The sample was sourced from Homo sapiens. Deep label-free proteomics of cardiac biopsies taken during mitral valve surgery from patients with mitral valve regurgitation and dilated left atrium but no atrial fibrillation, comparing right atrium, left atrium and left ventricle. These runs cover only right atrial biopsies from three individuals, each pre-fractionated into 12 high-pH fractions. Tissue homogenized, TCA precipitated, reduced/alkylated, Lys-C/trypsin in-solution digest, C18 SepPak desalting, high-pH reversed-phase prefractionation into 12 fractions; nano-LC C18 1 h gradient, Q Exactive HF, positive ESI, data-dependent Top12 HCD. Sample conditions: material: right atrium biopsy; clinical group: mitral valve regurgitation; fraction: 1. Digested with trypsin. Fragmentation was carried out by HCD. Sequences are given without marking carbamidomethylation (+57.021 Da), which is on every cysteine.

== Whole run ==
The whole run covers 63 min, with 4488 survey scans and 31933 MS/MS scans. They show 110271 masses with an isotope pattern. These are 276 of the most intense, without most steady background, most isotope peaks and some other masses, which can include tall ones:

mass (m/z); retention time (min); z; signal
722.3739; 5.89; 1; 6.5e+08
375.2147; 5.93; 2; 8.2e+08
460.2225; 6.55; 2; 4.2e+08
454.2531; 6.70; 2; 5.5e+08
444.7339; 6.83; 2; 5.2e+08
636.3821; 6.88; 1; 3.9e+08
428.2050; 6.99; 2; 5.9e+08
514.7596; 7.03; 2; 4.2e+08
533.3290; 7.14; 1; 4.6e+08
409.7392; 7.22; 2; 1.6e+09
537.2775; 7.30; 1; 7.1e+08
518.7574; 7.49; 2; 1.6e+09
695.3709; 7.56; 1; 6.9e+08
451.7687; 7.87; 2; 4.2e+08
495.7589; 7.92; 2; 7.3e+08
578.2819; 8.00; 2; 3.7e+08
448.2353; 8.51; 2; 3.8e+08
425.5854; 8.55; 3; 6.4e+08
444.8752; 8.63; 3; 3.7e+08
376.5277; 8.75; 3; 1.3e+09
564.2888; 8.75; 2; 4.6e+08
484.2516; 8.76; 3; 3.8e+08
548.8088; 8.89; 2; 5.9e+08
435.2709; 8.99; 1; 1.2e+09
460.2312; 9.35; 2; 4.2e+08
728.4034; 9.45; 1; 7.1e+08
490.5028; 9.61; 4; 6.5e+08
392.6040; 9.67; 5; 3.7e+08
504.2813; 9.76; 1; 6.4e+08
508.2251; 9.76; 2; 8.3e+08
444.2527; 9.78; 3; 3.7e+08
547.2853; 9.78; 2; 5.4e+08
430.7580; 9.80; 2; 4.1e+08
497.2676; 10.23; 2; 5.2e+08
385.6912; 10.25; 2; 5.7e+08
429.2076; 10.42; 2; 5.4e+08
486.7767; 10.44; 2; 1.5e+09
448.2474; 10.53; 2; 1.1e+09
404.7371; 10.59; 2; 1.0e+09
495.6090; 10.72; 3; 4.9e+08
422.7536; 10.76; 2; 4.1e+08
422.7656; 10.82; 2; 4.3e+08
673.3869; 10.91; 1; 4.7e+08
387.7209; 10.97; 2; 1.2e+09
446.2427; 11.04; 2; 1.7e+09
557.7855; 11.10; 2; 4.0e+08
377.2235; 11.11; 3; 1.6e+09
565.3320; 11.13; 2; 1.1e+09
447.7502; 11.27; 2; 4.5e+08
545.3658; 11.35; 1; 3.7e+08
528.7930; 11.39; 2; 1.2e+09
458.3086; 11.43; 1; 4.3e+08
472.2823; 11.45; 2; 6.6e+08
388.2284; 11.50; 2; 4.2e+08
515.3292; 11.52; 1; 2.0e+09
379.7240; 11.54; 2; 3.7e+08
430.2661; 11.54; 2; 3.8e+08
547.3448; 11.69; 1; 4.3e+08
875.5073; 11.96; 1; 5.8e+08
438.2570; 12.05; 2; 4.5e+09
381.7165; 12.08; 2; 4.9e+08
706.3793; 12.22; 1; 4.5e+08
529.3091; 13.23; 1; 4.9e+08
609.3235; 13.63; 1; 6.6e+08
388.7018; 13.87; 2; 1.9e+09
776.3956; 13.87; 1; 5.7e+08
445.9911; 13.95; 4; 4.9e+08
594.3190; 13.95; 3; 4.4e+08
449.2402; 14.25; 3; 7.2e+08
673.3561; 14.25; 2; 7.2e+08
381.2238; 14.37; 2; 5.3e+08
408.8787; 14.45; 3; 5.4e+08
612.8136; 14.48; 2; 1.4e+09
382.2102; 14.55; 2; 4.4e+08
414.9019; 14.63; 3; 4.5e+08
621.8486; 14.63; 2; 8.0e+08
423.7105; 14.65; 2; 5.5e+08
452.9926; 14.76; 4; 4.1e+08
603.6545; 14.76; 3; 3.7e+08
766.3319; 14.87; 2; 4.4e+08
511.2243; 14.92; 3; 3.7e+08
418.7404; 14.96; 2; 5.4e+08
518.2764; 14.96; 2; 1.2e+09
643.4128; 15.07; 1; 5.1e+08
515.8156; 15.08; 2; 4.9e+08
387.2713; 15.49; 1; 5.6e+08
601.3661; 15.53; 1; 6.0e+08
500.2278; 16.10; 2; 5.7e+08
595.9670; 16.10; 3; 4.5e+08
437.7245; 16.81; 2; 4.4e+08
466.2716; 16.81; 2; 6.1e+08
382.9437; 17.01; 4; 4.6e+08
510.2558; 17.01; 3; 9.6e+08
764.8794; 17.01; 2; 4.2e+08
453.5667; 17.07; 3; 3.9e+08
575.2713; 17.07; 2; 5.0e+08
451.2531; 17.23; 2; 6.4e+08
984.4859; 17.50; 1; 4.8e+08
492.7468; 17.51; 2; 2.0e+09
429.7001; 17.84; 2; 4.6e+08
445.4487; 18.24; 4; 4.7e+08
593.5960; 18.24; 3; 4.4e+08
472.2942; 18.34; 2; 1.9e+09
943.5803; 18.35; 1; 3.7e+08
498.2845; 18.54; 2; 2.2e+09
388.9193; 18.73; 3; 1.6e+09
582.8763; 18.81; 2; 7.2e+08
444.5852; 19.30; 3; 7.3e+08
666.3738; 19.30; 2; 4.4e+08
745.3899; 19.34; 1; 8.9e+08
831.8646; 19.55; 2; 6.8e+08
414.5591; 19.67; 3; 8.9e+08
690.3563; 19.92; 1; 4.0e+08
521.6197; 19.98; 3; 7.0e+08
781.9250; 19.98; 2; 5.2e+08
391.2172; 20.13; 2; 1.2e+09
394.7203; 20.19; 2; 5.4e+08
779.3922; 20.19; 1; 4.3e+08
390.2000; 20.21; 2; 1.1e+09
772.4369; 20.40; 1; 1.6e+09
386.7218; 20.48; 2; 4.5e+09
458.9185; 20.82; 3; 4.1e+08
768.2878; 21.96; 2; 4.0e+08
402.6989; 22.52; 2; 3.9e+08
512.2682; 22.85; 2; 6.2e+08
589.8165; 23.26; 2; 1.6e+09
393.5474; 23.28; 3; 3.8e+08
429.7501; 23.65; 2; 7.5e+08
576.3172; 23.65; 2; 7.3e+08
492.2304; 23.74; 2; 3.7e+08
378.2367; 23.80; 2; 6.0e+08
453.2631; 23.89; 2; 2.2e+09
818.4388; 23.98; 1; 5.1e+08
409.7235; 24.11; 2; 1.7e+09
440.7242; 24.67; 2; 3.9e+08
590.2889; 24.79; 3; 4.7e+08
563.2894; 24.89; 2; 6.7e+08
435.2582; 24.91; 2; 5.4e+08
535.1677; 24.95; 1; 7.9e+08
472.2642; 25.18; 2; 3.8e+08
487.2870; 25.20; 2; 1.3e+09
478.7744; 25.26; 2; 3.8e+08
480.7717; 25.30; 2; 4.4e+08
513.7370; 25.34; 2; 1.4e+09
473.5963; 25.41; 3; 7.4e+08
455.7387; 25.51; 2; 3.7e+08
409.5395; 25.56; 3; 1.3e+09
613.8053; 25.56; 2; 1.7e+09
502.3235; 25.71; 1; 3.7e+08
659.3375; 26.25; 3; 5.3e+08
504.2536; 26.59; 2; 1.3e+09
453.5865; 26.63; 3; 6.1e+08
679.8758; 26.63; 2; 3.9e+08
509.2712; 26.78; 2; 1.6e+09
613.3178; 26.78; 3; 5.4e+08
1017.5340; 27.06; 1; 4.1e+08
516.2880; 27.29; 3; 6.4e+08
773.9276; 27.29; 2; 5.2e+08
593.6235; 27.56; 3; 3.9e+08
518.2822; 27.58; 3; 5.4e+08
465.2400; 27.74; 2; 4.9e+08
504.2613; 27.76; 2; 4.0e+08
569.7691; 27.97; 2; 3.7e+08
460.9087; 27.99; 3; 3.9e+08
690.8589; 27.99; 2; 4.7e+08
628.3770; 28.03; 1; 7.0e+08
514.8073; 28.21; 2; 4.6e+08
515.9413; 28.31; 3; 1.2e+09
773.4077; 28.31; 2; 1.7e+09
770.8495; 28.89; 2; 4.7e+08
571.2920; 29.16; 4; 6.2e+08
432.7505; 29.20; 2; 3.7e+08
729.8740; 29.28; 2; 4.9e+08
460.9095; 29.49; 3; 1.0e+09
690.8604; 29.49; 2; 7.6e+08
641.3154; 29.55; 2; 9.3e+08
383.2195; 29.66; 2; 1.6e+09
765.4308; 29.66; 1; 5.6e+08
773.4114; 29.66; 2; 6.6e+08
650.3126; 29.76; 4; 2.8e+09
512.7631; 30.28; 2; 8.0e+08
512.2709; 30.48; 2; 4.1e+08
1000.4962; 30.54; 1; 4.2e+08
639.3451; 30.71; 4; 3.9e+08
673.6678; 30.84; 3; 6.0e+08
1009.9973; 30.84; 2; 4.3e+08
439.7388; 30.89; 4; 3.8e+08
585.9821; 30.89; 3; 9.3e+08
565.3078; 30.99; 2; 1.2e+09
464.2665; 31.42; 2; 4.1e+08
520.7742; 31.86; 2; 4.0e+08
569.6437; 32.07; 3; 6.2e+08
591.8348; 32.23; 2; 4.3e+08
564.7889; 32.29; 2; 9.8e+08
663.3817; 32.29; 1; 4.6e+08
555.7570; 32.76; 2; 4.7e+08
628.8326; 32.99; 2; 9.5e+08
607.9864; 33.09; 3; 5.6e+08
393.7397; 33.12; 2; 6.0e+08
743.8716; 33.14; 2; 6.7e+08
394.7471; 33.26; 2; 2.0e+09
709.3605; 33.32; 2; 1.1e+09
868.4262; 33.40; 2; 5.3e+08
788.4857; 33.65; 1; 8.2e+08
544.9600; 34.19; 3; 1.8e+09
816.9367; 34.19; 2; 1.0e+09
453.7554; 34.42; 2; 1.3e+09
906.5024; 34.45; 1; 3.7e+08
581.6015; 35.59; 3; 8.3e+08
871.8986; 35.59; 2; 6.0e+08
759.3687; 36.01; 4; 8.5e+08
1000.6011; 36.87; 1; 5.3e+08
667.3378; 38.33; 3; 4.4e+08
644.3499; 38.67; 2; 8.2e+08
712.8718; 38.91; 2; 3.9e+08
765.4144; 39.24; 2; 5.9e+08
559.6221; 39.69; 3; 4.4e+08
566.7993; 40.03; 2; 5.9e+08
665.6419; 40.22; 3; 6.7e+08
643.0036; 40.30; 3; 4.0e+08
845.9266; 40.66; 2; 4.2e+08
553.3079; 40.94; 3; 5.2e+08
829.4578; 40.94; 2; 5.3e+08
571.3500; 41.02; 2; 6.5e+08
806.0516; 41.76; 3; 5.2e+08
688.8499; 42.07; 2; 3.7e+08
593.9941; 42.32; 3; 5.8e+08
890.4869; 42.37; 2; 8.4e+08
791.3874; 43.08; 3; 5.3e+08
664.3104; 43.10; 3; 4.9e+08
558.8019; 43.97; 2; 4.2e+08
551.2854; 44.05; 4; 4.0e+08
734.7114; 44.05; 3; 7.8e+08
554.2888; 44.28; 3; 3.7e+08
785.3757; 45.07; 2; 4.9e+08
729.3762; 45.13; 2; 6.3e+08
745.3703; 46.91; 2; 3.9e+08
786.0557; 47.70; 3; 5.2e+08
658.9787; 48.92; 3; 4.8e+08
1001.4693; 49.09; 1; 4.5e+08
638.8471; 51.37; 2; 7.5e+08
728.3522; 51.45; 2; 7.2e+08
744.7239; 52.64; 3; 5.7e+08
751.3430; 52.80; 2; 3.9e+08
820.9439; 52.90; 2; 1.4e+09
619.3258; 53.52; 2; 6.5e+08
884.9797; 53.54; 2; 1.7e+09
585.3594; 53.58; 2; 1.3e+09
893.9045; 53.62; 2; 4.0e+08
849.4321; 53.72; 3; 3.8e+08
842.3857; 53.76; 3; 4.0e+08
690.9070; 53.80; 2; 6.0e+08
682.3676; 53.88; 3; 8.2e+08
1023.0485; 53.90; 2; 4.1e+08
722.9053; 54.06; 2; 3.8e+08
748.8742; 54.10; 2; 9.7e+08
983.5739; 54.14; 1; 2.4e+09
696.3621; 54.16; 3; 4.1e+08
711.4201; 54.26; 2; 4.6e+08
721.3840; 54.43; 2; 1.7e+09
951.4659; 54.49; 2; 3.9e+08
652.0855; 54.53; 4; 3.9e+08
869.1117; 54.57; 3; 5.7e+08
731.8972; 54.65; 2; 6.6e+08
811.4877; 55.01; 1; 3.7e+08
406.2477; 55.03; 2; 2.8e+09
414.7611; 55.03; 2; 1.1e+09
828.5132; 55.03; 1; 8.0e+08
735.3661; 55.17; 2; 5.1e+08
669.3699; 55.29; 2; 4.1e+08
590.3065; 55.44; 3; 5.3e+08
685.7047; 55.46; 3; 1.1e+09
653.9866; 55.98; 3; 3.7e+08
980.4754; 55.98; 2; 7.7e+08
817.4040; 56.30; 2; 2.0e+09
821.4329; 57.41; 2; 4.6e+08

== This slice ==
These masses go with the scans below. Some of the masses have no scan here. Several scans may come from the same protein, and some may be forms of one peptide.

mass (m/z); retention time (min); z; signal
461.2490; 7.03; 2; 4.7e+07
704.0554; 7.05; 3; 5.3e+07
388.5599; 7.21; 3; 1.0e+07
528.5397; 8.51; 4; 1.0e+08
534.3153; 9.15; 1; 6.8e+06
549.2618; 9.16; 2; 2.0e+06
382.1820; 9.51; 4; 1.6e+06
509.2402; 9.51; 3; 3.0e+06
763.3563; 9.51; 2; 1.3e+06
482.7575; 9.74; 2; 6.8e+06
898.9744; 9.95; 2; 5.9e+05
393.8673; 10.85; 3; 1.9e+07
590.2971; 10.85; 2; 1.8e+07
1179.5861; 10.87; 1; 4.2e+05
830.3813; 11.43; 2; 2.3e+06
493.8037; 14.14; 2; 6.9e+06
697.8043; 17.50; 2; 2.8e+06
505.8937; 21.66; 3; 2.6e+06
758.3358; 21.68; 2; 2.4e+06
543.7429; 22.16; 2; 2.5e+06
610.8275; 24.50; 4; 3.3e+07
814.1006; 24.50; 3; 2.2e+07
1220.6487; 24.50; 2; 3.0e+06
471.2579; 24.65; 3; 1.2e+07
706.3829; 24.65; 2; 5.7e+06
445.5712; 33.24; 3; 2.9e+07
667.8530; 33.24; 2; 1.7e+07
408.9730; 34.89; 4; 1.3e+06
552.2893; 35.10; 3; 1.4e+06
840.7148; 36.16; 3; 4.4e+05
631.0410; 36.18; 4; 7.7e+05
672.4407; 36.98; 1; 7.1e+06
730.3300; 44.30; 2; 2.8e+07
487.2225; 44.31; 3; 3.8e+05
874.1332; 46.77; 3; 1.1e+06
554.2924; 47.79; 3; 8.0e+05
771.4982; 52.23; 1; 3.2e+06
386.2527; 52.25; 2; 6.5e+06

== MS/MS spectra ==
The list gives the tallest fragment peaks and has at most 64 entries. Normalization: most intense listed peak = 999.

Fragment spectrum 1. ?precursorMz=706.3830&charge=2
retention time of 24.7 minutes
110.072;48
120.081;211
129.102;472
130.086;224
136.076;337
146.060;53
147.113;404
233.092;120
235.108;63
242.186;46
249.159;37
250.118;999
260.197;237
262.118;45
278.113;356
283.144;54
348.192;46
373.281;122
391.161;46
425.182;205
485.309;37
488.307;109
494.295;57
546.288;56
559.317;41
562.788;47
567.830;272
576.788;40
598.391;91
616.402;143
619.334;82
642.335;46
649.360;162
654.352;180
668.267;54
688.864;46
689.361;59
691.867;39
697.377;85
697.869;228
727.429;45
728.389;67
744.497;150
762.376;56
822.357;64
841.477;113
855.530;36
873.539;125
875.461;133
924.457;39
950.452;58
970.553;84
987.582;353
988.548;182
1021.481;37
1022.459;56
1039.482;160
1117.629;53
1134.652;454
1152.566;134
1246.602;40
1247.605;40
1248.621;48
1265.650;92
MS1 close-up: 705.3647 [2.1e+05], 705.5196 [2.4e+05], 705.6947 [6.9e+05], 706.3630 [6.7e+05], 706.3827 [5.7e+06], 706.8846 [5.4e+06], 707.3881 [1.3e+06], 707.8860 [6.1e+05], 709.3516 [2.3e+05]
Leading candidate: NYFNEKKDILK (99%)
Peak annotations:
120.081,Imm-F
129.102,y1-H2O
130.086,y1-NH3
136.076,Imm-Y
147.113,y1
242.186,y2-H2O
250.118,a2
260.197,y2
262.118,FN internal
278.113,b2
373.281,y3
391.161,FNE internal
425.182,b3
485.309,KKDI internal
488.307,y4
494.295,y8^2
559.317,y9-NH3^2
567.830,y9^2
576.788,b9^2
598.391,y5-H2O
616.402,y5
649.360,y10^2
668.267,b5
697.377,parent-H2O^2
697.869,parent-NH3^2
744.497,y6
855.530,y7-H2O
873.539,y7
924.457,b7
970.553,y8-NH3
987.582,y8
1021.481,b8-H2O
1022.459,b8-NH3
1039.482,b8
1117.629,y9-NH3
1134.652,y9
1152.566,b9
1248.621,b10-NH3
1265.650,b10

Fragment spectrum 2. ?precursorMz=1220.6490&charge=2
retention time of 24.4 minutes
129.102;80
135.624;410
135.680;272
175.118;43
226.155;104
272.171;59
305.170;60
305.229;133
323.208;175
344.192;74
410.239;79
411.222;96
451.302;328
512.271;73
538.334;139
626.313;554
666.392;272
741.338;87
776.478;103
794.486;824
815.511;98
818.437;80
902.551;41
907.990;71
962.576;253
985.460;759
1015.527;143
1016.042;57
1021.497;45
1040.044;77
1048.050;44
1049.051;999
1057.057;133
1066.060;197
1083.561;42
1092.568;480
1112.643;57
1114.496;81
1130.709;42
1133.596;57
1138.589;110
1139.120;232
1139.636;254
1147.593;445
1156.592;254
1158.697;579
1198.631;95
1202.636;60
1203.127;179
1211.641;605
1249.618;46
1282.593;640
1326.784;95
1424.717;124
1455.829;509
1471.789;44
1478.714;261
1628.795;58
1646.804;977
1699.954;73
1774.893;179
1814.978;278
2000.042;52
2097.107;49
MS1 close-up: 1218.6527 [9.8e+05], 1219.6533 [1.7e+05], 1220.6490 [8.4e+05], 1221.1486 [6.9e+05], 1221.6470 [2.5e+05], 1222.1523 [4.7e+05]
Leading candidate: KQSPPKKPAPVPAEPFDNTTYK (99%)
Peak annotations:
129.102,y1-H2O
226.155,PK internal
323.208,PPK internal
344.192,b3
410.239,SPPK internal
411.222,y3
451.302,PPKK internal
512.271,y4
626.313,y5
666.392,b6
741.338,y6
776.478,b7-H2O
794.486,b7
907.990,b17^2
962.576,b9
985.460,y8
1015.527,b19^2
1040.044,y19-H2O^2
1049.051,y19^2
1057.057,b20-H2O^2
1066.060,b20^2
1083.561,y20-H2O^2
1092.568,y20^2
1114.496,y9
1130.709,a11
1138.589,b21-H2O^2
1147.593,b21^2
1156.592,y21^2
1158.697,b11
1211.641,parent-H2O^2
1282.593,y11
1326.784,b13
1455.829,b14
1478.714,y13
1628.795,y15-H2O
1646.804,y15
1699.954,b16
1774.893,y16
1814.978,b17
2000.042,y18
2097.107,y19

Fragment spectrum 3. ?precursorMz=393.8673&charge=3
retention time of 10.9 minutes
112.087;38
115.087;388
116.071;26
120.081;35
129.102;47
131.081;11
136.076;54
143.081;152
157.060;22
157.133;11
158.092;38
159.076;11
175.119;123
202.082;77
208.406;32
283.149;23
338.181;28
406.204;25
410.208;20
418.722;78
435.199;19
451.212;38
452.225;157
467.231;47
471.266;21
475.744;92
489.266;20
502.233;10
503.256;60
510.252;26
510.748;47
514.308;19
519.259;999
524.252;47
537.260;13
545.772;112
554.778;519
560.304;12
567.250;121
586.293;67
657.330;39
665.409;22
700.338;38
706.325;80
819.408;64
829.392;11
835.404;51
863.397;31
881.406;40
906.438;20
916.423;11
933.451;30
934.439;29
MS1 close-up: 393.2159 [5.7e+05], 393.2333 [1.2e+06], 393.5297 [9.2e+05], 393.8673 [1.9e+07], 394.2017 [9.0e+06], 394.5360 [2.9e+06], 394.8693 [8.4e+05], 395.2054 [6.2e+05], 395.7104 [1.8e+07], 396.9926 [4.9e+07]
Leading candidate: AASNLRDNYR (99%)
Peak annotations:
112.087,Imm-R-NH3
115.087,a2
131.081,AS-CO internal
136.076,Imm-Y
143.081,b2
158.092,y1-NH3
159.076,AS internal
175.119,y1
202.082,SN internal
338.181,y2
410.208,y6-NH3^2
418.722,y6^2
435.199,y3-NH3
452.225,y3
467.231,y7-NH3^2
471.266,SNLR internal
475.744,y7^2
510.252,y8-H2O^2
510.748,y8-NH3^2
519.259,y8^2
545.772,y9-H2O^2
554.778,y9^2
567.250,y4
706.325,y5-NH3
819.408,y6-NH3
933.451,y7-NH3

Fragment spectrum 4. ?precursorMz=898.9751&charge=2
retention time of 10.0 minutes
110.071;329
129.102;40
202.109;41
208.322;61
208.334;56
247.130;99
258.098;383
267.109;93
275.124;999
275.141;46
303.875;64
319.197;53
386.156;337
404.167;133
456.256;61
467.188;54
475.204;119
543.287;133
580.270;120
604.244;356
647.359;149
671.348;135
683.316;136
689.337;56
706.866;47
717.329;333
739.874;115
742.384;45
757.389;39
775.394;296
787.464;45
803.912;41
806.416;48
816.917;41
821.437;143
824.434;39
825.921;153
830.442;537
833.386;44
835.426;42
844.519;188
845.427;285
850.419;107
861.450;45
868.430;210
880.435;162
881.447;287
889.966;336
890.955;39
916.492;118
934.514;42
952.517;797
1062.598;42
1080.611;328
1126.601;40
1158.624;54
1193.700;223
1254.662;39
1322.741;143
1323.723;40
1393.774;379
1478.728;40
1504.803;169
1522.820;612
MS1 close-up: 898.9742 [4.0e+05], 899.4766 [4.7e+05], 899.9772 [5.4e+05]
Leading candidate: HHEAEIKPLAQSHATK (75%); alternatively HHEAELKPLAQSHATK (25%)
Peak annotations (top candidate):
110.071,Imm-H
129.102,y1-H2O
247.130,a2
267.109,HE internal
275.124,b2
319.197,y3
386.156,b3-H2O
404.167,b3
456.256,y4
467.188,HEAE internal
475.204,b4
543.287,y5
604.244,b5
671.348,y6
689.337,a6
717.329,b6
739.874,b13^2
742.384,y7
775.394,b14^2
816.917,b15-H2O^2
821.437,y15-H2O^2
825.921,b15^2
830.442,y15^2
845.427,b7
889.966,parent-H2O^2
934.514,y9-H2O
952.517,y9
1062.598,y10-H2O
1080.611,y10
1126.601,b10
1193.700,y11
1254.662,b11
1322.741,y12
1393.774,y13
1478.728,b13
1504.803,y14-H2O
1522.820,y14

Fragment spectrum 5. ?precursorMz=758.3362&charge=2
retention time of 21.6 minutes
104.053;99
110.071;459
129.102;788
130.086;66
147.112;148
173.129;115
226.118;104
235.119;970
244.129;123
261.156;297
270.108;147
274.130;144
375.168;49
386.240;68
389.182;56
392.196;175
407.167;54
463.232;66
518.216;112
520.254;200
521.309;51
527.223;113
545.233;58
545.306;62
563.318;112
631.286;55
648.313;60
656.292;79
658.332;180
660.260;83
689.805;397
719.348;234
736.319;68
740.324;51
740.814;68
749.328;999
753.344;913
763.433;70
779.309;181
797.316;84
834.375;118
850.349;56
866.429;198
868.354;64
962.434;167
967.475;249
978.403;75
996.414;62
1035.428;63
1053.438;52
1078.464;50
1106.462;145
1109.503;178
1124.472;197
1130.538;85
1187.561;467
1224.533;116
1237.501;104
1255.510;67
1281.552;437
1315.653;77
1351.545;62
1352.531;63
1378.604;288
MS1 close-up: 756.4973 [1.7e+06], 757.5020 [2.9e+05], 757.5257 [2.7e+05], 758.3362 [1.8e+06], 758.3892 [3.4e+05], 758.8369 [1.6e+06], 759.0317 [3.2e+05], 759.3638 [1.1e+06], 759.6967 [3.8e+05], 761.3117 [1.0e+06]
Leading candidate: HPGDFGADAQGAMNK (99%)
Peak annotations:
104.053,Imm-M
110.071,Imm-H
129.102,y1-H2O
130.086,y1-NH3
147.112,y1
235.119,b2
244.129,y2-NH3
261.156,y2
270.108,PGD internal
274.130,b3-H2O
375.168,y3-NH3
392.196,y3
407.167,b4
463.232,y4
518.216,b11-H2O^2
520.254,y5
527.223,b11^2
545.233,PGDFGA internal
631.286,y6-NH3
648.313,y6
689.805,y14^2
719.348,y7
749.328,parent-H2O^2
779.309,b8-H2O
797.316,b8
834.375,y8
850.349,b9-H2O
868.354,b9
962.434,y10
978.403,b10-H2O
996.414,b10
1035.428,b11-H2O
1053.438,b11
1106.462,b12-H2O
1109.503,y11
1124.472,b12
1224.533,y12
1237.501,b13-H2O
1255.510,b13
1281.552,y13
1351.545,b14-H2O
1352.531,b14-NH3
1378.604,y14

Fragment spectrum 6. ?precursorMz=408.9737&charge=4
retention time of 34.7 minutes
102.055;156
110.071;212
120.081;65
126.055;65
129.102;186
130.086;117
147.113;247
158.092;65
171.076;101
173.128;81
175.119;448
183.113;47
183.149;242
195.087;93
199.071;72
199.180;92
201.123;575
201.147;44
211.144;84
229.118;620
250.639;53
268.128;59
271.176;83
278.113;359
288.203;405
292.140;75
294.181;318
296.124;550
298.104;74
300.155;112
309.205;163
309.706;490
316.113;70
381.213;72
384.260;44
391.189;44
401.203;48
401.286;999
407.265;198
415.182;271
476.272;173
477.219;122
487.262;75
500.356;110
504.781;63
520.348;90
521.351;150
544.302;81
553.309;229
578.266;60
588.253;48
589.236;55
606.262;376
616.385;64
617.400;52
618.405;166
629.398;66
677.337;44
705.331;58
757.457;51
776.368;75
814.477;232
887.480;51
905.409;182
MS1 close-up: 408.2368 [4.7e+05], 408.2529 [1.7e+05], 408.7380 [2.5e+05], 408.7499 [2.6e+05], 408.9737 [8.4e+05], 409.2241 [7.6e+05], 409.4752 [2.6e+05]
Leading candidate: VEADIPGHGQEVLIR (99%)
Peak annotations:
102.055,Imm-E
110.071,Imm-H
158.092,y1-NH3
175.119,y1
183.149,IP-CO internal
195.087,GH internal
201.123,a2
201.147,y3^2
211.144,IP internal
229.118,b2
271.176,y2-NH3
288.203,y2
292.140,PGH internal
298.104,EAD-H2O internal
300.155,b3
316.113,EAD internal
384.260,y3-NH3
401.286,y3
415.182,b4
476.272,y8^2
477.219,PGHGQ internal
500.356,y4
504.781,y9^2
544.302,y10-H2O^2
553.309,y10^2
606.262,PGHGQE internal
629.398,y5
757.457,y6
814.477,y7

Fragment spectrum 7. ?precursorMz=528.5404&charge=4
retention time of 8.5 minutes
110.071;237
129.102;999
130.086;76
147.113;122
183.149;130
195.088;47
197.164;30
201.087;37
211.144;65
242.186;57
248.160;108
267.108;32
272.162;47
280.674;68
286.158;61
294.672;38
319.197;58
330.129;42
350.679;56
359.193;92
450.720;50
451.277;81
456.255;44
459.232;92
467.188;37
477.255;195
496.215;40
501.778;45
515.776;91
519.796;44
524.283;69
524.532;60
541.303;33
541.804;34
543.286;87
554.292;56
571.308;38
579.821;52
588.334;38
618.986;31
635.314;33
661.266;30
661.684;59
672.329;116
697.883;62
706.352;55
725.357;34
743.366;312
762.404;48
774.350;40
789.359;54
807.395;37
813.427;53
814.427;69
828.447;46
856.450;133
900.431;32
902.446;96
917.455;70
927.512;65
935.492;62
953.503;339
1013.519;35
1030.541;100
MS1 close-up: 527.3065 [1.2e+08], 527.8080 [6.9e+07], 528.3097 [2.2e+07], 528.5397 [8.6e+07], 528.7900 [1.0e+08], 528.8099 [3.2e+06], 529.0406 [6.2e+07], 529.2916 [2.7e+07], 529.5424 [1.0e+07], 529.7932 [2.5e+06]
Leading candidate: KKGHHEAEIKPLAQ[+0.9840]SHATK (75%); alternatively KKGHHEAELKPLAQ[+0.9840]SHATK (25%)
Peak annotations (top candidate):
110.071,Imm-H
129.102,b2^2
130.086,y1-NH3
147.113,y1
183.149,PL-CO internal
195.088,GH internal
201.087,EA internal
211.144,PL internal
242.186,IK internal
248.160,y2
267.108,HE internal
286.158,y8^3
294.672,b5^2
319.197,y3
330.129,EAE internal
350.679,b6-NH3^2
359.193,b6^2
450.720,b8-NH3^2
451.277,b4
456.255,y4
459.232,b8^2
467.188,HEAE internal
477.255,y9^2
515.776,b9^2
524.283,parent-NH3^4
524.532,parent-NH3^4 iso1
541.303,y10^2
541.804,y10^2 iso1
543.286,y5
554.292,y15^3
571.308,b5-NH3
579.821,b10^2
588.334,b5
618.986,y17^3
635.314,PLAQ[+0.9840]SH internal
661.684,y18^3
672.329,y6
697.883,y13^2
725.357,y7-H2O
743.366,y7
762.404,y14^2
828.447,b15^2
856.450,y8
900.431,b8-NH3
917.455,b8
935.492,y9-H2O
953.503,y9
1013.519,b9-NH3
1030.541,b9

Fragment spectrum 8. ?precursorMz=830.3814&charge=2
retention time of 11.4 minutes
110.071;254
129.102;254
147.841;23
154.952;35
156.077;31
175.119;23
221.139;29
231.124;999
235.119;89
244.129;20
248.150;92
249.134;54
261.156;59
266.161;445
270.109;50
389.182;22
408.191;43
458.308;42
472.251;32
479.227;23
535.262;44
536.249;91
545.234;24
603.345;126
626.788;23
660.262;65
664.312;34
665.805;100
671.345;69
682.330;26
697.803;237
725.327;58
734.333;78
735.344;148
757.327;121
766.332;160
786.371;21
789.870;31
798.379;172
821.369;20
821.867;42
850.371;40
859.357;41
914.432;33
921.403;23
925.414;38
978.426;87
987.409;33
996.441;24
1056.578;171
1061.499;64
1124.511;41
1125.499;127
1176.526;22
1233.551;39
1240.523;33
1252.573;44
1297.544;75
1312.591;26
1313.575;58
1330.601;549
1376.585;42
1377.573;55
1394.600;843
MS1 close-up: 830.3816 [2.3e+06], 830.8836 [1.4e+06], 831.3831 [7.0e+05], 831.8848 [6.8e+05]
Leading candidate: KHPGDFGADAQGAM[+15.9949]NK (99%)
Peak annotations:
110.071,Imm-H
129.102,y1-H2O
235.119,HP internal
244.129,y2-NH3
248.150,b2-H2O
249.134,b2-NH3
261.156,y2
266.161,b2
270.109,PGD internal
408.191,y3
472.251,y5-CH4SO
479.227,y4
535.262,b5
536.249,y5
545.234,PGDFGA internal
626.788,b13^2
664.312,y6
665.805,y14-CH4SO^2
671.345,y7-CH4SO
682.330,b6
697.803,y14^2
734.333,y15-CH4SO^2
735.344,y7
757.327,b15^2
766.332,y15^2
786.371,y8-CH4SO
798.379,parent-CH4SO^2
821.369,parent-H2O^2
821.867,parent-NH3^2
850.371,y8
914.432,y10-CH4SO
921.403,y9
925.414,b9
978.426,y10
1061.499,y11-CH4SO
1124.511,b11
1125.499,y11
1176.526,y12-CH4SO
1233.551,y13-CH4SO
1240.523,y12
1252.573,b13
1297.544,y13
1330.601,y14-CH4SO
1376.585,y14-H2O
1377.573,y14-NH3
1394.600,y14

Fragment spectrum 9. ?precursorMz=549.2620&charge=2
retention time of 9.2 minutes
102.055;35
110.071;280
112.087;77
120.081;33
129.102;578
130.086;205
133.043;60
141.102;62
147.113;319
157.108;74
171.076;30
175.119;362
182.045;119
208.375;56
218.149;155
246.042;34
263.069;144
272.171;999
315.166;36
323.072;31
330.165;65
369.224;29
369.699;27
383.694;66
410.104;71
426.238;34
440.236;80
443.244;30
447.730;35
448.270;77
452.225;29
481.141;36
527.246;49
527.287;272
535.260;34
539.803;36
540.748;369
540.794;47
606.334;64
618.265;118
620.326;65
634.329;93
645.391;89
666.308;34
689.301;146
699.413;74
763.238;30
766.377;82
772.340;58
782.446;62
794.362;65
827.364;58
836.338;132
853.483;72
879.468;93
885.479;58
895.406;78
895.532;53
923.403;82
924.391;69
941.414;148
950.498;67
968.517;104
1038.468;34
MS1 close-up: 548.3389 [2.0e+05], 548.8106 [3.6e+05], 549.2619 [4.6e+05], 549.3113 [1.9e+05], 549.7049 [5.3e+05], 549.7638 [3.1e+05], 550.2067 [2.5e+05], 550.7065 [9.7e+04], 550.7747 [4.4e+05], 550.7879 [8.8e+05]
Leading candidate: RNTYVCER (99%)
Peak annotations:
102.055,Imm-E
112.087,Imm-R-NH3
133.043,Imm-C(cam)
157.108,y1-H2O
175.119,y1
535.260,b4
540.748,parent-NH3^2
606.334,a5
634.329,b5
794.362,b6
827.364,y6
895.406,a7
923.403,b7
924.391,y7-NH3
941.414,y7
Further peaks fit a co-eluting peptide: KDAHSNLLAK (2+), giving y1 147.113, y2 218.149, b3 315.166, b4 452.225, y6 645.391, y7 782.446, y8 853.483, b8 879.468, y9 968.517

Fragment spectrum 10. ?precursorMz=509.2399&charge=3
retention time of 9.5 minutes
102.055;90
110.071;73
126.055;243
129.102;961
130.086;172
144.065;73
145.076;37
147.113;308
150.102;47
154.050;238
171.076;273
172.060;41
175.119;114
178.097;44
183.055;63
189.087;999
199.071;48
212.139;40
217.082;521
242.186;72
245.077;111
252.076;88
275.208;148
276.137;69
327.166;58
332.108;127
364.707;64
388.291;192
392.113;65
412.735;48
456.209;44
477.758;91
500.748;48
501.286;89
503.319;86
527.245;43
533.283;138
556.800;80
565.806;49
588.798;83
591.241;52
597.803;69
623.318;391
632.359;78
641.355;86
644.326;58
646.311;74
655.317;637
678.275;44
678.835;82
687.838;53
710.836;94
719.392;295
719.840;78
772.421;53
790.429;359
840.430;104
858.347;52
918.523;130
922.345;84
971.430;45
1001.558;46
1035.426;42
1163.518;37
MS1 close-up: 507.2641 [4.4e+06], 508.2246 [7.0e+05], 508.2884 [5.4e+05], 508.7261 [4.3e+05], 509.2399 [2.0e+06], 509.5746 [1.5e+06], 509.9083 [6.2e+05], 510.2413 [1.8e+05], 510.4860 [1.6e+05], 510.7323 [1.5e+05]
Leading candidate: SEDEM[+15.9949]KASEDLKK (99%)
Peak annotations:
102.055,Imm-E
129.102,y1-H2O
130.086,y1-NH3
147.113,y1
189.087,a2
199.071,b2-H2O
217.082,b2
242.186,LK internal
245.077,ED internal
275.208,y2
276.137,M[+15.9949]K internal
332.108,b3
388.291,y3
392.113,DEM[+15.9949] internal
501.286,y9-CH4SO^2
503.319,y4
533.283,y9^2
565.806,y10-CH4SO^2
588.798,y10-H2O^2
597.803,y10^2
623.318,y11-CH4SO^2
632.359,y5
646.311,y11-H2O^2
655.317,y11^2
687.838,y12-CH4SO^2
710.836,y12-H2O^2
719.392,y6
719.840,y12^2
772.421,y7-H2O
790.429,y7
918.523,y8
1001.558,y9-CH4SO

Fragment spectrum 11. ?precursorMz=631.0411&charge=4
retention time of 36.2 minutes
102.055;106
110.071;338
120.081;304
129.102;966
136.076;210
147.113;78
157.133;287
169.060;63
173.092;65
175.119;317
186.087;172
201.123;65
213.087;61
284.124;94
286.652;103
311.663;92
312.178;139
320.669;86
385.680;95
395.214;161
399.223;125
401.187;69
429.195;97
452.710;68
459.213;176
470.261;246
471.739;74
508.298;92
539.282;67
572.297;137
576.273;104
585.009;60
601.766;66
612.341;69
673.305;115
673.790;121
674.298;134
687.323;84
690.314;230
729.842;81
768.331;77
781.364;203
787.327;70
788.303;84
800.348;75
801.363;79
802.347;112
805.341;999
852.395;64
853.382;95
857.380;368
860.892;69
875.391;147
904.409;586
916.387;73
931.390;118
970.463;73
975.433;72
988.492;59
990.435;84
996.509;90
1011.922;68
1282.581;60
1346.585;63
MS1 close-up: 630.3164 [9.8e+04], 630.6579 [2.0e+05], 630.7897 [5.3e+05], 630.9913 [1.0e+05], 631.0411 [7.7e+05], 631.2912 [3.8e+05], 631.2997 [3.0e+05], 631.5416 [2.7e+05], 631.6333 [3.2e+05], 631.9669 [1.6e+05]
Leading candidate: ALKGQYNFDHPDAFDNDLM[+15.9949]HR selected as M+1 (90%)
Peak annotations:
110.071,Imm-H
120.081,Imm-F
136.076,Imm-Y
157.133,a2
175.119,y1
284.124,PDA internal
286.652,y4^2
312.178,y2
395.214,y3-CH4SO
401.187,y6^2
459.213,y3
508.298,y4-CH4SO
572.297,y4
673.790,y11^2
674.298,y11^2 iso1
687.323,y5
801.363,y6
852.395,y7-CH4SO
916.387,y7
1011.922,y16^2
1282.581,y11-CH4SO
1346.585,y11

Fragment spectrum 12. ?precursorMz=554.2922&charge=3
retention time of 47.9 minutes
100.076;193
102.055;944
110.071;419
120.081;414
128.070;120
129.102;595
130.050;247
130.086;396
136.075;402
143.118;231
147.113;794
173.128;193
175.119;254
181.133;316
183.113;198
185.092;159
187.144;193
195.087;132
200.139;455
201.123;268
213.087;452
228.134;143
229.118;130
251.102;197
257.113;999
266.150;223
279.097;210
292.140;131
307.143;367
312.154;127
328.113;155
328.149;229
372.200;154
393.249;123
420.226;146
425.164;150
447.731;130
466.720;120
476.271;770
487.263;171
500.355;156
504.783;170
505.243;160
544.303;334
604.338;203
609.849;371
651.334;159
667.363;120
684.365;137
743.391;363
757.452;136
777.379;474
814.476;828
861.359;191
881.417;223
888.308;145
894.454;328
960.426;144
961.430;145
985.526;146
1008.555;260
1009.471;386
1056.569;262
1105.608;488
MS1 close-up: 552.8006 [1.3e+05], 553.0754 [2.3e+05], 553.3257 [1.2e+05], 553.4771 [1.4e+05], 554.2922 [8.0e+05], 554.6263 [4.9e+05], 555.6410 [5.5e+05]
Relative to scan 6, the neutral mass is about 27.99 Da heavier. The peaks in common include that scan's y1, y4, y6, y7, y8^2 and y9^2. Moved by the same mass: scan 6's b2 to 257.113, b3 to 328.149.
Leading candidate: [+27.9949]-VEADIPGHGQEVLIR (80%)
Peak annotations:
100.076,a1
102.055,Imm-E
110.071,Imm-H
128.070,b1
175.119,y1
229.118,a2
257.113,b2
292.140,PGH internal
328.149,b3
425.164,b4-H2O
476.271,y8^2
500.355,y4
504.783,y9^2
544.303,y10-H2O^2
609.849,y11^2
667.363,y12^2
757.452,y6
814.476,y7
1008.555,y9
1105.608,y10

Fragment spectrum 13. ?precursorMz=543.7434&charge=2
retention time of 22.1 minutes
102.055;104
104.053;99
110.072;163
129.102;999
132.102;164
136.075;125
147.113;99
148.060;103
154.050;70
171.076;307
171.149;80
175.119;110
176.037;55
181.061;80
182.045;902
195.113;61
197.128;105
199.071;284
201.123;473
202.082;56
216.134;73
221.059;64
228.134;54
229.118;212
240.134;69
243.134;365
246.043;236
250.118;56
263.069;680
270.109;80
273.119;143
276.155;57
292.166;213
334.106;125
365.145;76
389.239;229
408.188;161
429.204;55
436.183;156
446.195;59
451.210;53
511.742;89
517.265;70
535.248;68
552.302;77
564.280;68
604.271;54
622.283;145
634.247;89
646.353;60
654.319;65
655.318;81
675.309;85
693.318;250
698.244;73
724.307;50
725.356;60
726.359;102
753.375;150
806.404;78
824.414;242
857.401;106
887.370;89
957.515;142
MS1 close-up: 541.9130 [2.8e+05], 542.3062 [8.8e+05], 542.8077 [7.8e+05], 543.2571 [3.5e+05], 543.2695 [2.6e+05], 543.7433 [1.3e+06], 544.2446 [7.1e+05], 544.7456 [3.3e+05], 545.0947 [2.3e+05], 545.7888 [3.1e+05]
Leading candidate: DM[+15.9949]ASNYKEL (99%)
Peak annotations:
102.055,Imm-E
104.053,Imm-M
132.102,y1
136.075,Imm-Y
199.071,b2-CH4SO
243.134,y2-H2O
263.069,b2
270.109,b3-CH4SO
273.119,ASN internal
334.106,b3
365.145,SNY internal
389.239,y3
436.183,ASNY internal
511.742,parent-CH4SO^2
535.248,NYKE internal
552.302,y4
634.247,b6-CH4SO
698.244,b6
753.375,y6
806.404,y7-H2O
824.414,y7

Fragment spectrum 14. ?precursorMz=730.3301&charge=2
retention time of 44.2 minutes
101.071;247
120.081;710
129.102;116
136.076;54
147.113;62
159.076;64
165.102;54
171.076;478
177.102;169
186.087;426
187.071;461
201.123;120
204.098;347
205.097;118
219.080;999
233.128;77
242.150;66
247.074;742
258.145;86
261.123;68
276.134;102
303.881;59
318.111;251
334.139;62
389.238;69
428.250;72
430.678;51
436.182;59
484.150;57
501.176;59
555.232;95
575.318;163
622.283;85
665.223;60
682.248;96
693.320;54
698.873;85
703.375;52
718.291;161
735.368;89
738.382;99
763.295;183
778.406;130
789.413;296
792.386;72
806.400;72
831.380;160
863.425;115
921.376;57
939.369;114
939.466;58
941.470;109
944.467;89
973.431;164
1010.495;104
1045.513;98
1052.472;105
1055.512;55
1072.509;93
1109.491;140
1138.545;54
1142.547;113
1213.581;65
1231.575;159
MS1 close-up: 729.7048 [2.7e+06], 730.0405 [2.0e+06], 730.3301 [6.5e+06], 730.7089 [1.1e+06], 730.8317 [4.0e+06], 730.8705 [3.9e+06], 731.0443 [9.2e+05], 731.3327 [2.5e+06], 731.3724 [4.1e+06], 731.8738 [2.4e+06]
Leading candidate: DMASNYKELGFQG (99%)
Peak annotations:
101.071,Imm-Q
120.081,Imm-F
136.076,Imm-Y
159.076,AS internal
177.102,GF-CO internal
186.087,y2-H2O
187.071,y2-NH3
204.098,y2
205.097,GF internal
219.080,a2
247.074,b2
258.145,KE internal
276.134,FQ internal
318.111,b3
334.139,y3-NH3
428.250,KELG internal
436.182,ASNY internal
501.176,b5-H2O
665.223,b6-NH3
682.248,b6
778.406,y7
921.376,b8-H2O
941.470,y8
1052.472,b9
1055.512,y9
1109.491,b10
1142.547,y10
1213.581,y11

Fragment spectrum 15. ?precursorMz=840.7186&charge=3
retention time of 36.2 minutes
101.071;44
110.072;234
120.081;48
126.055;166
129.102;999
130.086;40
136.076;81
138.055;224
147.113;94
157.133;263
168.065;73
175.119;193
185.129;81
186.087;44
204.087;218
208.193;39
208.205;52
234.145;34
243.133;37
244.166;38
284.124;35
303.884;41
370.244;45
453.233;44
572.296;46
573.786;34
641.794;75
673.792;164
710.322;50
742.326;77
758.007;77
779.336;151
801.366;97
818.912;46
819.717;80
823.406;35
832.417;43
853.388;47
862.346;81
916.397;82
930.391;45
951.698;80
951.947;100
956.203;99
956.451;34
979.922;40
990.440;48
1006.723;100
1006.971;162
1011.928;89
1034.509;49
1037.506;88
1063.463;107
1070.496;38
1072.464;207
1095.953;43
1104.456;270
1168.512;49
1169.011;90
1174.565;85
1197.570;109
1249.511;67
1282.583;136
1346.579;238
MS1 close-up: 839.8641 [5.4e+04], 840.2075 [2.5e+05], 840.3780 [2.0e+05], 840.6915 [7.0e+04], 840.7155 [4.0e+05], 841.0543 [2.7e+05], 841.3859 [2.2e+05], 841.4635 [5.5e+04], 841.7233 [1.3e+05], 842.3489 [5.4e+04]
Leading candidate: ALKGQYNFDHPDAFDNDLM[+15.9949]HR (99%)
Peak annotations:
101.071,Imm-Q
110.072,Imm-H
120.081,Imm-F
136.076,Imm-Y
157.133,a2
175.119,y1
185.129,b2
284.124,PDA internal
370.244,b4
453.233,b8-NH3^2
572.296,y4
641.794,y11-CH4SO^2
673.792,y11^2
710.322,y12-CH4SO^2
742.326,y12^2
801.366,y6
916.397,y7
930.391,y15^2
979.922,y16-CH4SO^2
1011.928,y16^2
1037.506,b9
1063.463,y8
1070.496,y9-CH4SO
1072.464,y18-CH4SO^2
1095.953,y18-NH3^2
1104.456,y18^2
1168.512,y19^2
1169.011,y19^2 iso1
1174.565,b10
1282.583,y11-CH4SO
1346.579,y11

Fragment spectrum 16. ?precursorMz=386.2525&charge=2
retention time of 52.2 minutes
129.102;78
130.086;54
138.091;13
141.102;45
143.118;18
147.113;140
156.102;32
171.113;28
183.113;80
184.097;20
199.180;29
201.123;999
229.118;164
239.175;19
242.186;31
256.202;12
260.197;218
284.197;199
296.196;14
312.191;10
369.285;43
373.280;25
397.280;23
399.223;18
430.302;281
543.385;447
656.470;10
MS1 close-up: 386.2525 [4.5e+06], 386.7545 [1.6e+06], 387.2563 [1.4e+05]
Leading candidate: DLLGIIK (95%)
Peak annotations:
129.102,y1-H2O
130.086,y1-NH3
143.118,LG-CO internal
147.113,y1
171.113,LG internal
201.123,a2
229.118,b2
242.186,y2-H2O
260.197,y2
284.197,LLG internal
373.280,y3
397.280,LLGI internal
399.223,b4
430.302,y4
543.385,y5
656.470,y6

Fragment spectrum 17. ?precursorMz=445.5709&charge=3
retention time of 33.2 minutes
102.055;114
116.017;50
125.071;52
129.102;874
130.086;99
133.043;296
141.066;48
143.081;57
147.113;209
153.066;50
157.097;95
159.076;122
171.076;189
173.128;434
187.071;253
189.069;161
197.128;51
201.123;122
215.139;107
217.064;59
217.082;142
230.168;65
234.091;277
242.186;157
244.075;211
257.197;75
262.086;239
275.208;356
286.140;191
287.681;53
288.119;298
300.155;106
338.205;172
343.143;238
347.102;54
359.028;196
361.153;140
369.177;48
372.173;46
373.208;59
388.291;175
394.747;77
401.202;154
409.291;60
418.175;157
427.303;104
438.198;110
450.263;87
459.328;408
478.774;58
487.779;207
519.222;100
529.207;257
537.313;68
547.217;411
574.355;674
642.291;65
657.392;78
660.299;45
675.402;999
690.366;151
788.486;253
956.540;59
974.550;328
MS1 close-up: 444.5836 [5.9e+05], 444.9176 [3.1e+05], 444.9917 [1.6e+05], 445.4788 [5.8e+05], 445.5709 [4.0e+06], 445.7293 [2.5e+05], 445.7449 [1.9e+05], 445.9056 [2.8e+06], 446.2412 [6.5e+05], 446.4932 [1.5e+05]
Leading candidate: CTVGEITDALKK (99%)
Peak annotations:
102.055,Imm-E
129.102,y1-H2O
130.086,y1-NH3
133.043,a1
147.113,y1
157.097,VG internal
159.076,GE-CO internal
173.128,TV-CO internal
187.071,GE internal
197.128,IT-H2O internal
201.123,TV internal
215.139,IT internal
217.082,TD internal
230.168,y4^2
234.091,a2
242.186,LK internal
244.075,b2-H2O
257.197,y2-H2O
262.086,b2
275.208,y2
286.140,VGE internal
287.681,y5^2
288.119,TDA internal
300.155,GEI internal
338.205,y6^2
343.143,b3-H2O
361.153,b3
388.291,y3
394.747,y7^2
401.202,GEIT internal
418.175,b4
450.263,y8-H2O^2
459.328,y4
478.774,y9-H2O^2
487.779,y9^2
519.222,a5
529.207,b5-H2O
537.313,y10^2
547.217,b5
574.355,y5
642.291,b6-H2O
657.392,y6-H2O
660.299,b6
675.402,y6
788.486,y7
956.540,y9-H2O
974.550,y9

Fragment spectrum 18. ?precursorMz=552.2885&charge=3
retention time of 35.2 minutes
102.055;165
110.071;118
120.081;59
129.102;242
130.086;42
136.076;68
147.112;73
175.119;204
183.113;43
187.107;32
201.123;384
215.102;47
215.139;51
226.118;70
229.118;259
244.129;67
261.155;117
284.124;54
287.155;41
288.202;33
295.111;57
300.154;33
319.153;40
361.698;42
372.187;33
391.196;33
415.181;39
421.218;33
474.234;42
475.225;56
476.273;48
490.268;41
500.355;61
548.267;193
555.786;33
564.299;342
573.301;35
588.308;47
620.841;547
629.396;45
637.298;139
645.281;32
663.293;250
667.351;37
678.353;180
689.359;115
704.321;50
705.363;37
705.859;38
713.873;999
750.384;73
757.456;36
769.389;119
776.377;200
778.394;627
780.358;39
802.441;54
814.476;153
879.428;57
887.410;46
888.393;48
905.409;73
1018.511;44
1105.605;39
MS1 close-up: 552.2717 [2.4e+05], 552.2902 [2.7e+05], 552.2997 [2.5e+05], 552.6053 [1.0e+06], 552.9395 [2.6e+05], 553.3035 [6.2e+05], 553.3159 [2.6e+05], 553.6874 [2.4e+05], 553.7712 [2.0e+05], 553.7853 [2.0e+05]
Leading candidate: unknown

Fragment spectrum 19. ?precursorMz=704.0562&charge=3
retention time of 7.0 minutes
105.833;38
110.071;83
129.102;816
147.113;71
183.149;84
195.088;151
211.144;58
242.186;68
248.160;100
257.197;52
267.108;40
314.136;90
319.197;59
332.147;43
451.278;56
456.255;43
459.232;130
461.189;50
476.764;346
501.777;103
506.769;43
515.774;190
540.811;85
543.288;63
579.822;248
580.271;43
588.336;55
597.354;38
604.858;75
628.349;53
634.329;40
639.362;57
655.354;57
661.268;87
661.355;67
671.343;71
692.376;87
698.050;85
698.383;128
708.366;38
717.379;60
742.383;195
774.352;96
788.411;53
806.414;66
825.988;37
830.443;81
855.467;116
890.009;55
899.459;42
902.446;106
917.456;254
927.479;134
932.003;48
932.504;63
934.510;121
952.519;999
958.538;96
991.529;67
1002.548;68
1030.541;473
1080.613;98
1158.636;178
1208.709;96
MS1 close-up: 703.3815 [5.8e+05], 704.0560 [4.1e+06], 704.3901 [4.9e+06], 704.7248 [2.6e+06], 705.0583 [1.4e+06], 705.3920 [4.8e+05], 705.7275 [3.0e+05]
Leading candidate: KKGHHEAEIKPLAQSHATK (55%); alternatively KKGHHEAELKPLAQSHATK (45%)
Peak annotations (top candidate):
110.071,Imm-H
129.102,b2^2
147.113,y1
183.149,PL-CO internal
195.088,GH internal
211.144,PL internal
242.186,IK internal
248.160,y2
257.197,b2
267.108,HE internal
319.197,y3
332.147,GHH internal
451.278,b4
456.255,y4
459.232,b8^2
461.189,GHHE internal
476.764,y9^2
506.769,b9-H2O^2
515.774,b9^2
540.811,y10^2
543.288,y5
579.822,b10^2
588.336,b5
597.354,y11^2
628.349,b11^2
634.329,PLAQSH internal
661.355,y18^3
671.343,y6
698.050,parent-H2O^3
698.383,parent-NH3^3
717.379,b6
742.383,y7
788.411,b7
830.443,y15^2
855.467,y8
917.456,b8
927.479,y17^2
932.003,b17^2
932.504,b17^2 iso1
934.510,y9-H2O
952.519,y9
991.529,y18^2
1002.548,a9
1030.541,b9
1080.613,y10
1158.636,b10

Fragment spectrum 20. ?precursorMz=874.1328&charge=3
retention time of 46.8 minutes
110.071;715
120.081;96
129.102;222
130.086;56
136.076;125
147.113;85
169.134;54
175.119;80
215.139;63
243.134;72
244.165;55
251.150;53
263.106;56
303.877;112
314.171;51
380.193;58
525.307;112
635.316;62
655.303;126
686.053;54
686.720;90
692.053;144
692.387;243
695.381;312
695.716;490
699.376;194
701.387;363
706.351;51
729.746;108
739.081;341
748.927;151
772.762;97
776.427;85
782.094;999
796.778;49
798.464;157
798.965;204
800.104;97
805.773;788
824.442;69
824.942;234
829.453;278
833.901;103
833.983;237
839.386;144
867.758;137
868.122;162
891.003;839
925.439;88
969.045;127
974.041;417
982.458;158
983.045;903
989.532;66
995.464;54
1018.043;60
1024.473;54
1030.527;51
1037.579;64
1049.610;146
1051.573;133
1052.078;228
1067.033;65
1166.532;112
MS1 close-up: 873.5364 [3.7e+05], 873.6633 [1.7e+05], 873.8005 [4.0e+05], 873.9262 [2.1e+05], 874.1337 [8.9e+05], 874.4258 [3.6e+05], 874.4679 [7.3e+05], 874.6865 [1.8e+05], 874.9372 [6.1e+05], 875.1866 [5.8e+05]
Leading candidate: no peptide assigned

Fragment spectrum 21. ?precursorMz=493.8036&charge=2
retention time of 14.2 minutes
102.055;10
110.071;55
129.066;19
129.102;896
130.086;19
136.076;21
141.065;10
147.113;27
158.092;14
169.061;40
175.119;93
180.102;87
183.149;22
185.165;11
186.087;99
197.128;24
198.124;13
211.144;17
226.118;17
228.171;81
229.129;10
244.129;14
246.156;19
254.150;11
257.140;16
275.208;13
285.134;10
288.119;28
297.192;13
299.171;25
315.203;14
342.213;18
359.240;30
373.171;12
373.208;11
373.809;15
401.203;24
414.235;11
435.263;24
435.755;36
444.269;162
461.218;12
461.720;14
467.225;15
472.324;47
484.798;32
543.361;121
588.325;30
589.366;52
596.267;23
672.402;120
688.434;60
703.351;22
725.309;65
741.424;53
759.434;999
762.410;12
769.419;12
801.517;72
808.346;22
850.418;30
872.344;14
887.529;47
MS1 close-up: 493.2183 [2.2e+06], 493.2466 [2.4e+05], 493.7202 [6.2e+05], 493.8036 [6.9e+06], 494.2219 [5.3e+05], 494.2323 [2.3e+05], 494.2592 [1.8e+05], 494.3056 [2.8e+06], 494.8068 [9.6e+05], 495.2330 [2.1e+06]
Leading candidate: VKSEAIIAR (99%)
Peak annotations:
102.055,Imm-E
158.092,y1-NH3
175.119,y1
211.144,b2-NH3
228.171,b2
229.129,y2-NH3
246.156,y2
288.119,SEA internal
297.192,b3-H2O
315.203,b3
342.213,y3-NH3
359.240,y3
401.203,SEAI internal
435.263,y8-H2O^2
435.755,y8-NH3^2
444.269,y8^2
472.324,y4
484.798,parent-H2O^2
543.361,y5
672.402,y6
741.424,y7-H2O
759.434,y7
887.529,y8

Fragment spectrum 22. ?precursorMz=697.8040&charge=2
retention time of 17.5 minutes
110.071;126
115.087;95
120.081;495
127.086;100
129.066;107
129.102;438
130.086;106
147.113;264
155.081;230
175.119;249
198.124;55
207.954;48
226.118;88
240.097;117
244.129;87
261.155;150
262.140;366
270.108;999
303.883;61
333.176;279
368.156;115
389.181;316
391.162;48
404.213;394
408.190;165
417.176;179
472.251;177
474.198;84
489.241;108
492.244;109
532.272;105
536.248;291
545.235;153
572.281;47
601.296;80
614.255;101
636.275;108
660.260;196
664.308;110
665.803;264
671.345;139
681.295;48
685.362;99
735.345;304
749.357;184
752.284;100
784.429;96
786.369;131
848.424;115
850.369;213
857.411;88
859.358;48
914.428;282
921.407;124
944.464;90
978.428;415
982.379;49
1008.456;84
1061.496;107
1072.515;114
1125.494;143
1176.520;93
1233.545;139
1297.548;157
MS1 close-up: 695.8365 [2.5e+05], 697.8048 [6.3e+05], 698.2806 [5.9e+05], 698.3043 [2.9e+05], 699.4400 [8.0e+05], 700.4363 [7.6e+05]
Against scan 8, this peptide measures about 265.15 Da lighter. Recurring here: scan 8's y5, y6, y7, y8, y9, y10, y11 and y13. Moved by the same mass: scan 8's b5 to 270.108 (b3 here), b6 to 417.176 (b4 here), b9 to 660.260 (b7 here), b11 to 859.358 (b9 here).
Leading candidate: PGDFGADAQGAM[+15.9949]NK (99%)
Peak annotations:
120.081,Imm-F
127.086,a2
129.066,GA internal
129.102,y1-H2O
130.086,y1-NH3
147.113,y1
155.081,b2
244.129,y2-NH3
261.155,y2
270.108,b3
389.181,a4
391.162,y3-NH3
408.190,y3
417.176,b4
472.251,y5-CH4SO
474.198,b5
536.248,y5
545.235,b6
660.260,b7
664.308,y6
665.803,parent-CH4SO^2
671.345,y7-CH4SO
735.345,y7
786.369,y8-CH4SO
850.369,y8
857.411,y9-CH4SO
859.358,b9
914.428,y10-CH4SO
921.407,y9
978.428,y10
1061.496,y11-CH4SO
1125.494,y11
1176.520,y12-CH4SO
1233.545,y13-CH4SO
1297.548,y13

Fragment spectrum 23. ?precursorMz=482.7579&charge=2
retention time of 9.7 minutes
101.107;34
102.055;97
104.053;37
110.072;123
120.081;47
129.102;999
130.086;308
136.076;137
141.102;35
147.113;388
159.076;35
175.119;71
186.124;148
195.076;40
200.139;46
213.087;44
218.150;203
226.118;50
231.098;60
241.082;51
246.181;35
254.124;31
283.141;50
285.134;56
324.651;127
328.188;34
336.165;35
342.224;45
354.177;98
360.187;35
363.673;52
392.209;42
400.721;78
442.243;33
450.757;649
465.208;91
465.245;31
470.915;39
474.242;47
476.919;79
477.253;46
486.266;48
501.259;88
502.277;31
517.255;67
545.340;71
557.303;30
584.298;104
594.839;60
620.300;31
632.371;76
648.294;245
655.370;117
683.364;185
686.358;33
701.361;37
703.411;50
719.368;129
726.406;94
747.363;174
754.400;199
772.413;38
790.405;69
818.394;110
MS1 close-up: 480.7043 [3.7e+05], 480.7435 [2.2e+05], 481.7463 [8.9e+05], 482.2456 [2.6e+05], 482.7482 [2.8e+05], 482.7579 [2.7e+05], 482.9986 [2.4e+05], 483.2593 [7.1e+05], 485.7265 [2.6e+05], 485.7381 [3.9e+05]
Leading candidate: NRVMM[+15.9949]VAK (55%); alternatively NRVM[+15.9949]MVAK (45%)
Peak annotations (top candidate):
101.107,Imm-K
104.053,Imm-M
129.102,y1-H2O
130.086,y1-NH3
147.113,y1
200.139,y2-H2O
218.150,y2
254.124,b2-NH3
324.651,b5^2
342.224,a3
450.757,parent-CH4SO^2
474.242,parent-NH3^2
501.259,b4
584.298,b5-CH4SO
620.300,a5
648.294,b5
683.364,b6-CH4SO
719.368,a6
747.363,b6
754.400,b7-CH4SO
790.405,a7
818.394,b7

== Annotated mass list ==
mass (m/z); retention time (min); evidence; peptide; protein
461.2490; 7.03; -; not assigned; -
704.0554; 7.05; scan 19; KKGHHEAEIKPLAQSHATK (I or L uncertain); MB
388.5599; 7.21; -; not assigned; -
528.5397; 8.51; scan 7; KKGHHEAEIKPLAQ[+0.9840]SHATK (I or L uncertain); MB
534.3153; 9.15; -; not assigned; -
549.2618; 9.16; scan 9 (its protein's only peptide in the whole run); RNTYVCER; MARK1 (rests on one peptide)
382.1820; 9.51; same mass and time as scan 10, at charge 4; SEDEM[+15.9949]KASEDLKK; MB
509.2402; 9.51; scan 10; SEDEM[+15.9949]KASEDLKK; MB
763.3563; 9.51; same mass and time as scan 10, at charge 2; SEDEM[+15.9949]KASEDLKK; MB
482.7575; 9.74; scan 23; NRVMM[+15.9949]VAK (site uncertain); PDIA3
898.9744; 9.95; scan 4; HHEAEIKPLAQSHATK (I or L uncertain); MB
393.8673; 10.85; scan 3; AASNLRDNYR; PDIA3
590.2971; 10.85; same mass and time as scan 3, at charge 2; AASNLRDNYR; PDIA3
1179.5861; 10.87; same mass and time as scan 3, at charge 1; AASNLRDNYR; PDIA3
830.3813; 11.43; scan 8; KHPGDFGADAQGAM[+15.9949]NK; MB
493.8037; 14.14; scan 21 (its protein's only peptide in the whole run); VKSEAIIAR; MAPK8IP3 (rests on one peptide)
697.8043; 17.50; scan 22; PGDFGADAQGAM[+15.9949]NK; MB
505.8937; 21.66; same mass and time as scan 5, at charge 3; HPGDFGADAQGAMNK; MB
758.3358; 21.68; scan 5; HPGDFGADAQGAMNK; MB
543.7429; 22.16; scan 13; DM[+15.9949]ASNYKEL; MB
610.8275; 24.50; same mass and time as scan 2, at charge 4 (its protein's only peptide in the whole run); KQSPPKKPAPVPAEPFDNTTYK; NDUFV3 (rests on one peptide)
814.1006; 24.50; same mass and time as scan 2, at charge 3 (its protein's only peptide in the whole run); KQSPPKKPAPVPAEPFDNTTYK; NDUFV3 (rests on one peptide)
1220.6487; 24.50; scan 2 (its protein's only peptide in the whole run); KQSPPKKPAPVPAEPFDNTTYK; NDUFV3 (rests on one peptide)
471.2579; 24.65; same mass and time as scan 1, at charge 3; NYFNEKKDILK; MRPS31
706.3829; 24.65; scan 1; NYFNEKKDILK; MRPS31
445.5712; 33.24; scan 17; CTVGEITDALKK; MMUT
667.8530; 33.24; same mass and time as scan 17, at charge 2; CTVGEITDALKK; MMUT
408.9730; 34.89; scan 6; VEADIPGHGQEVLIR; MB
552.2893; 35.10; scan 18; not assigned; -
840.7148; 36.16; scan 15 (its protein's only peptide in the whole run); ALKGQYNFDHPDAFDNDLM[+15.9949]HR; UCK1 (rests on one peptide)
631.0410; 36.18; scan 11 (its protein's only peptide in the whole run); ALKGQYNFDHPDAFDNDLM[+15.9949]HR selected as M+1; UCK1 (rests on one peptide)
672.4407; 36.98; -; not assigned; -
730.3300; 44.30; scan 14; DMASNYKELGFQG; MB
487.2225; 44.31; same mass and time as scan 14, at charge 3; DMASNYKELGFQG; MB
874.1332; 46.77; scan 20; not assigned; -
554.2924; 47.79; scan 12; [+27.9949]-VEADIPGHGQEVLIR (uncertain); MB, if the peptide is right
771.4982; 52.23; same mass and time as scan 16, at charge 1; DLLGIIK; MRPS31 (or a close relative)
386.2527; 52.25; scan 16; DLLGIIK; MRPS31 (or a close relative)

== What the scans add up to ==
- Scans 1 and 16: 2 peptides of Small ribosomal subunit protein mS31 (MRPS31, Q92665). These scans cover residues 98-104 and 378-388 of its 395 residues. 1 of the peptides could also come from a close relative.
- Scans 3 and 23: 2 peptides of Protein disulfide-isomerase A3 (PDIA3, P30101). These scans cover residues 174-183 and 281-288 of its 505 residues.
- Scans 4, 5, 6, 7, 8, 10, 13, 14, 19 and 22: 9 peptides of Myoglobin (MB, P02144). These scans cover residues 18-32, 52-64, 79-97, 119-134 and 142-154 of its 154 residues. Scan 12 may belong here too.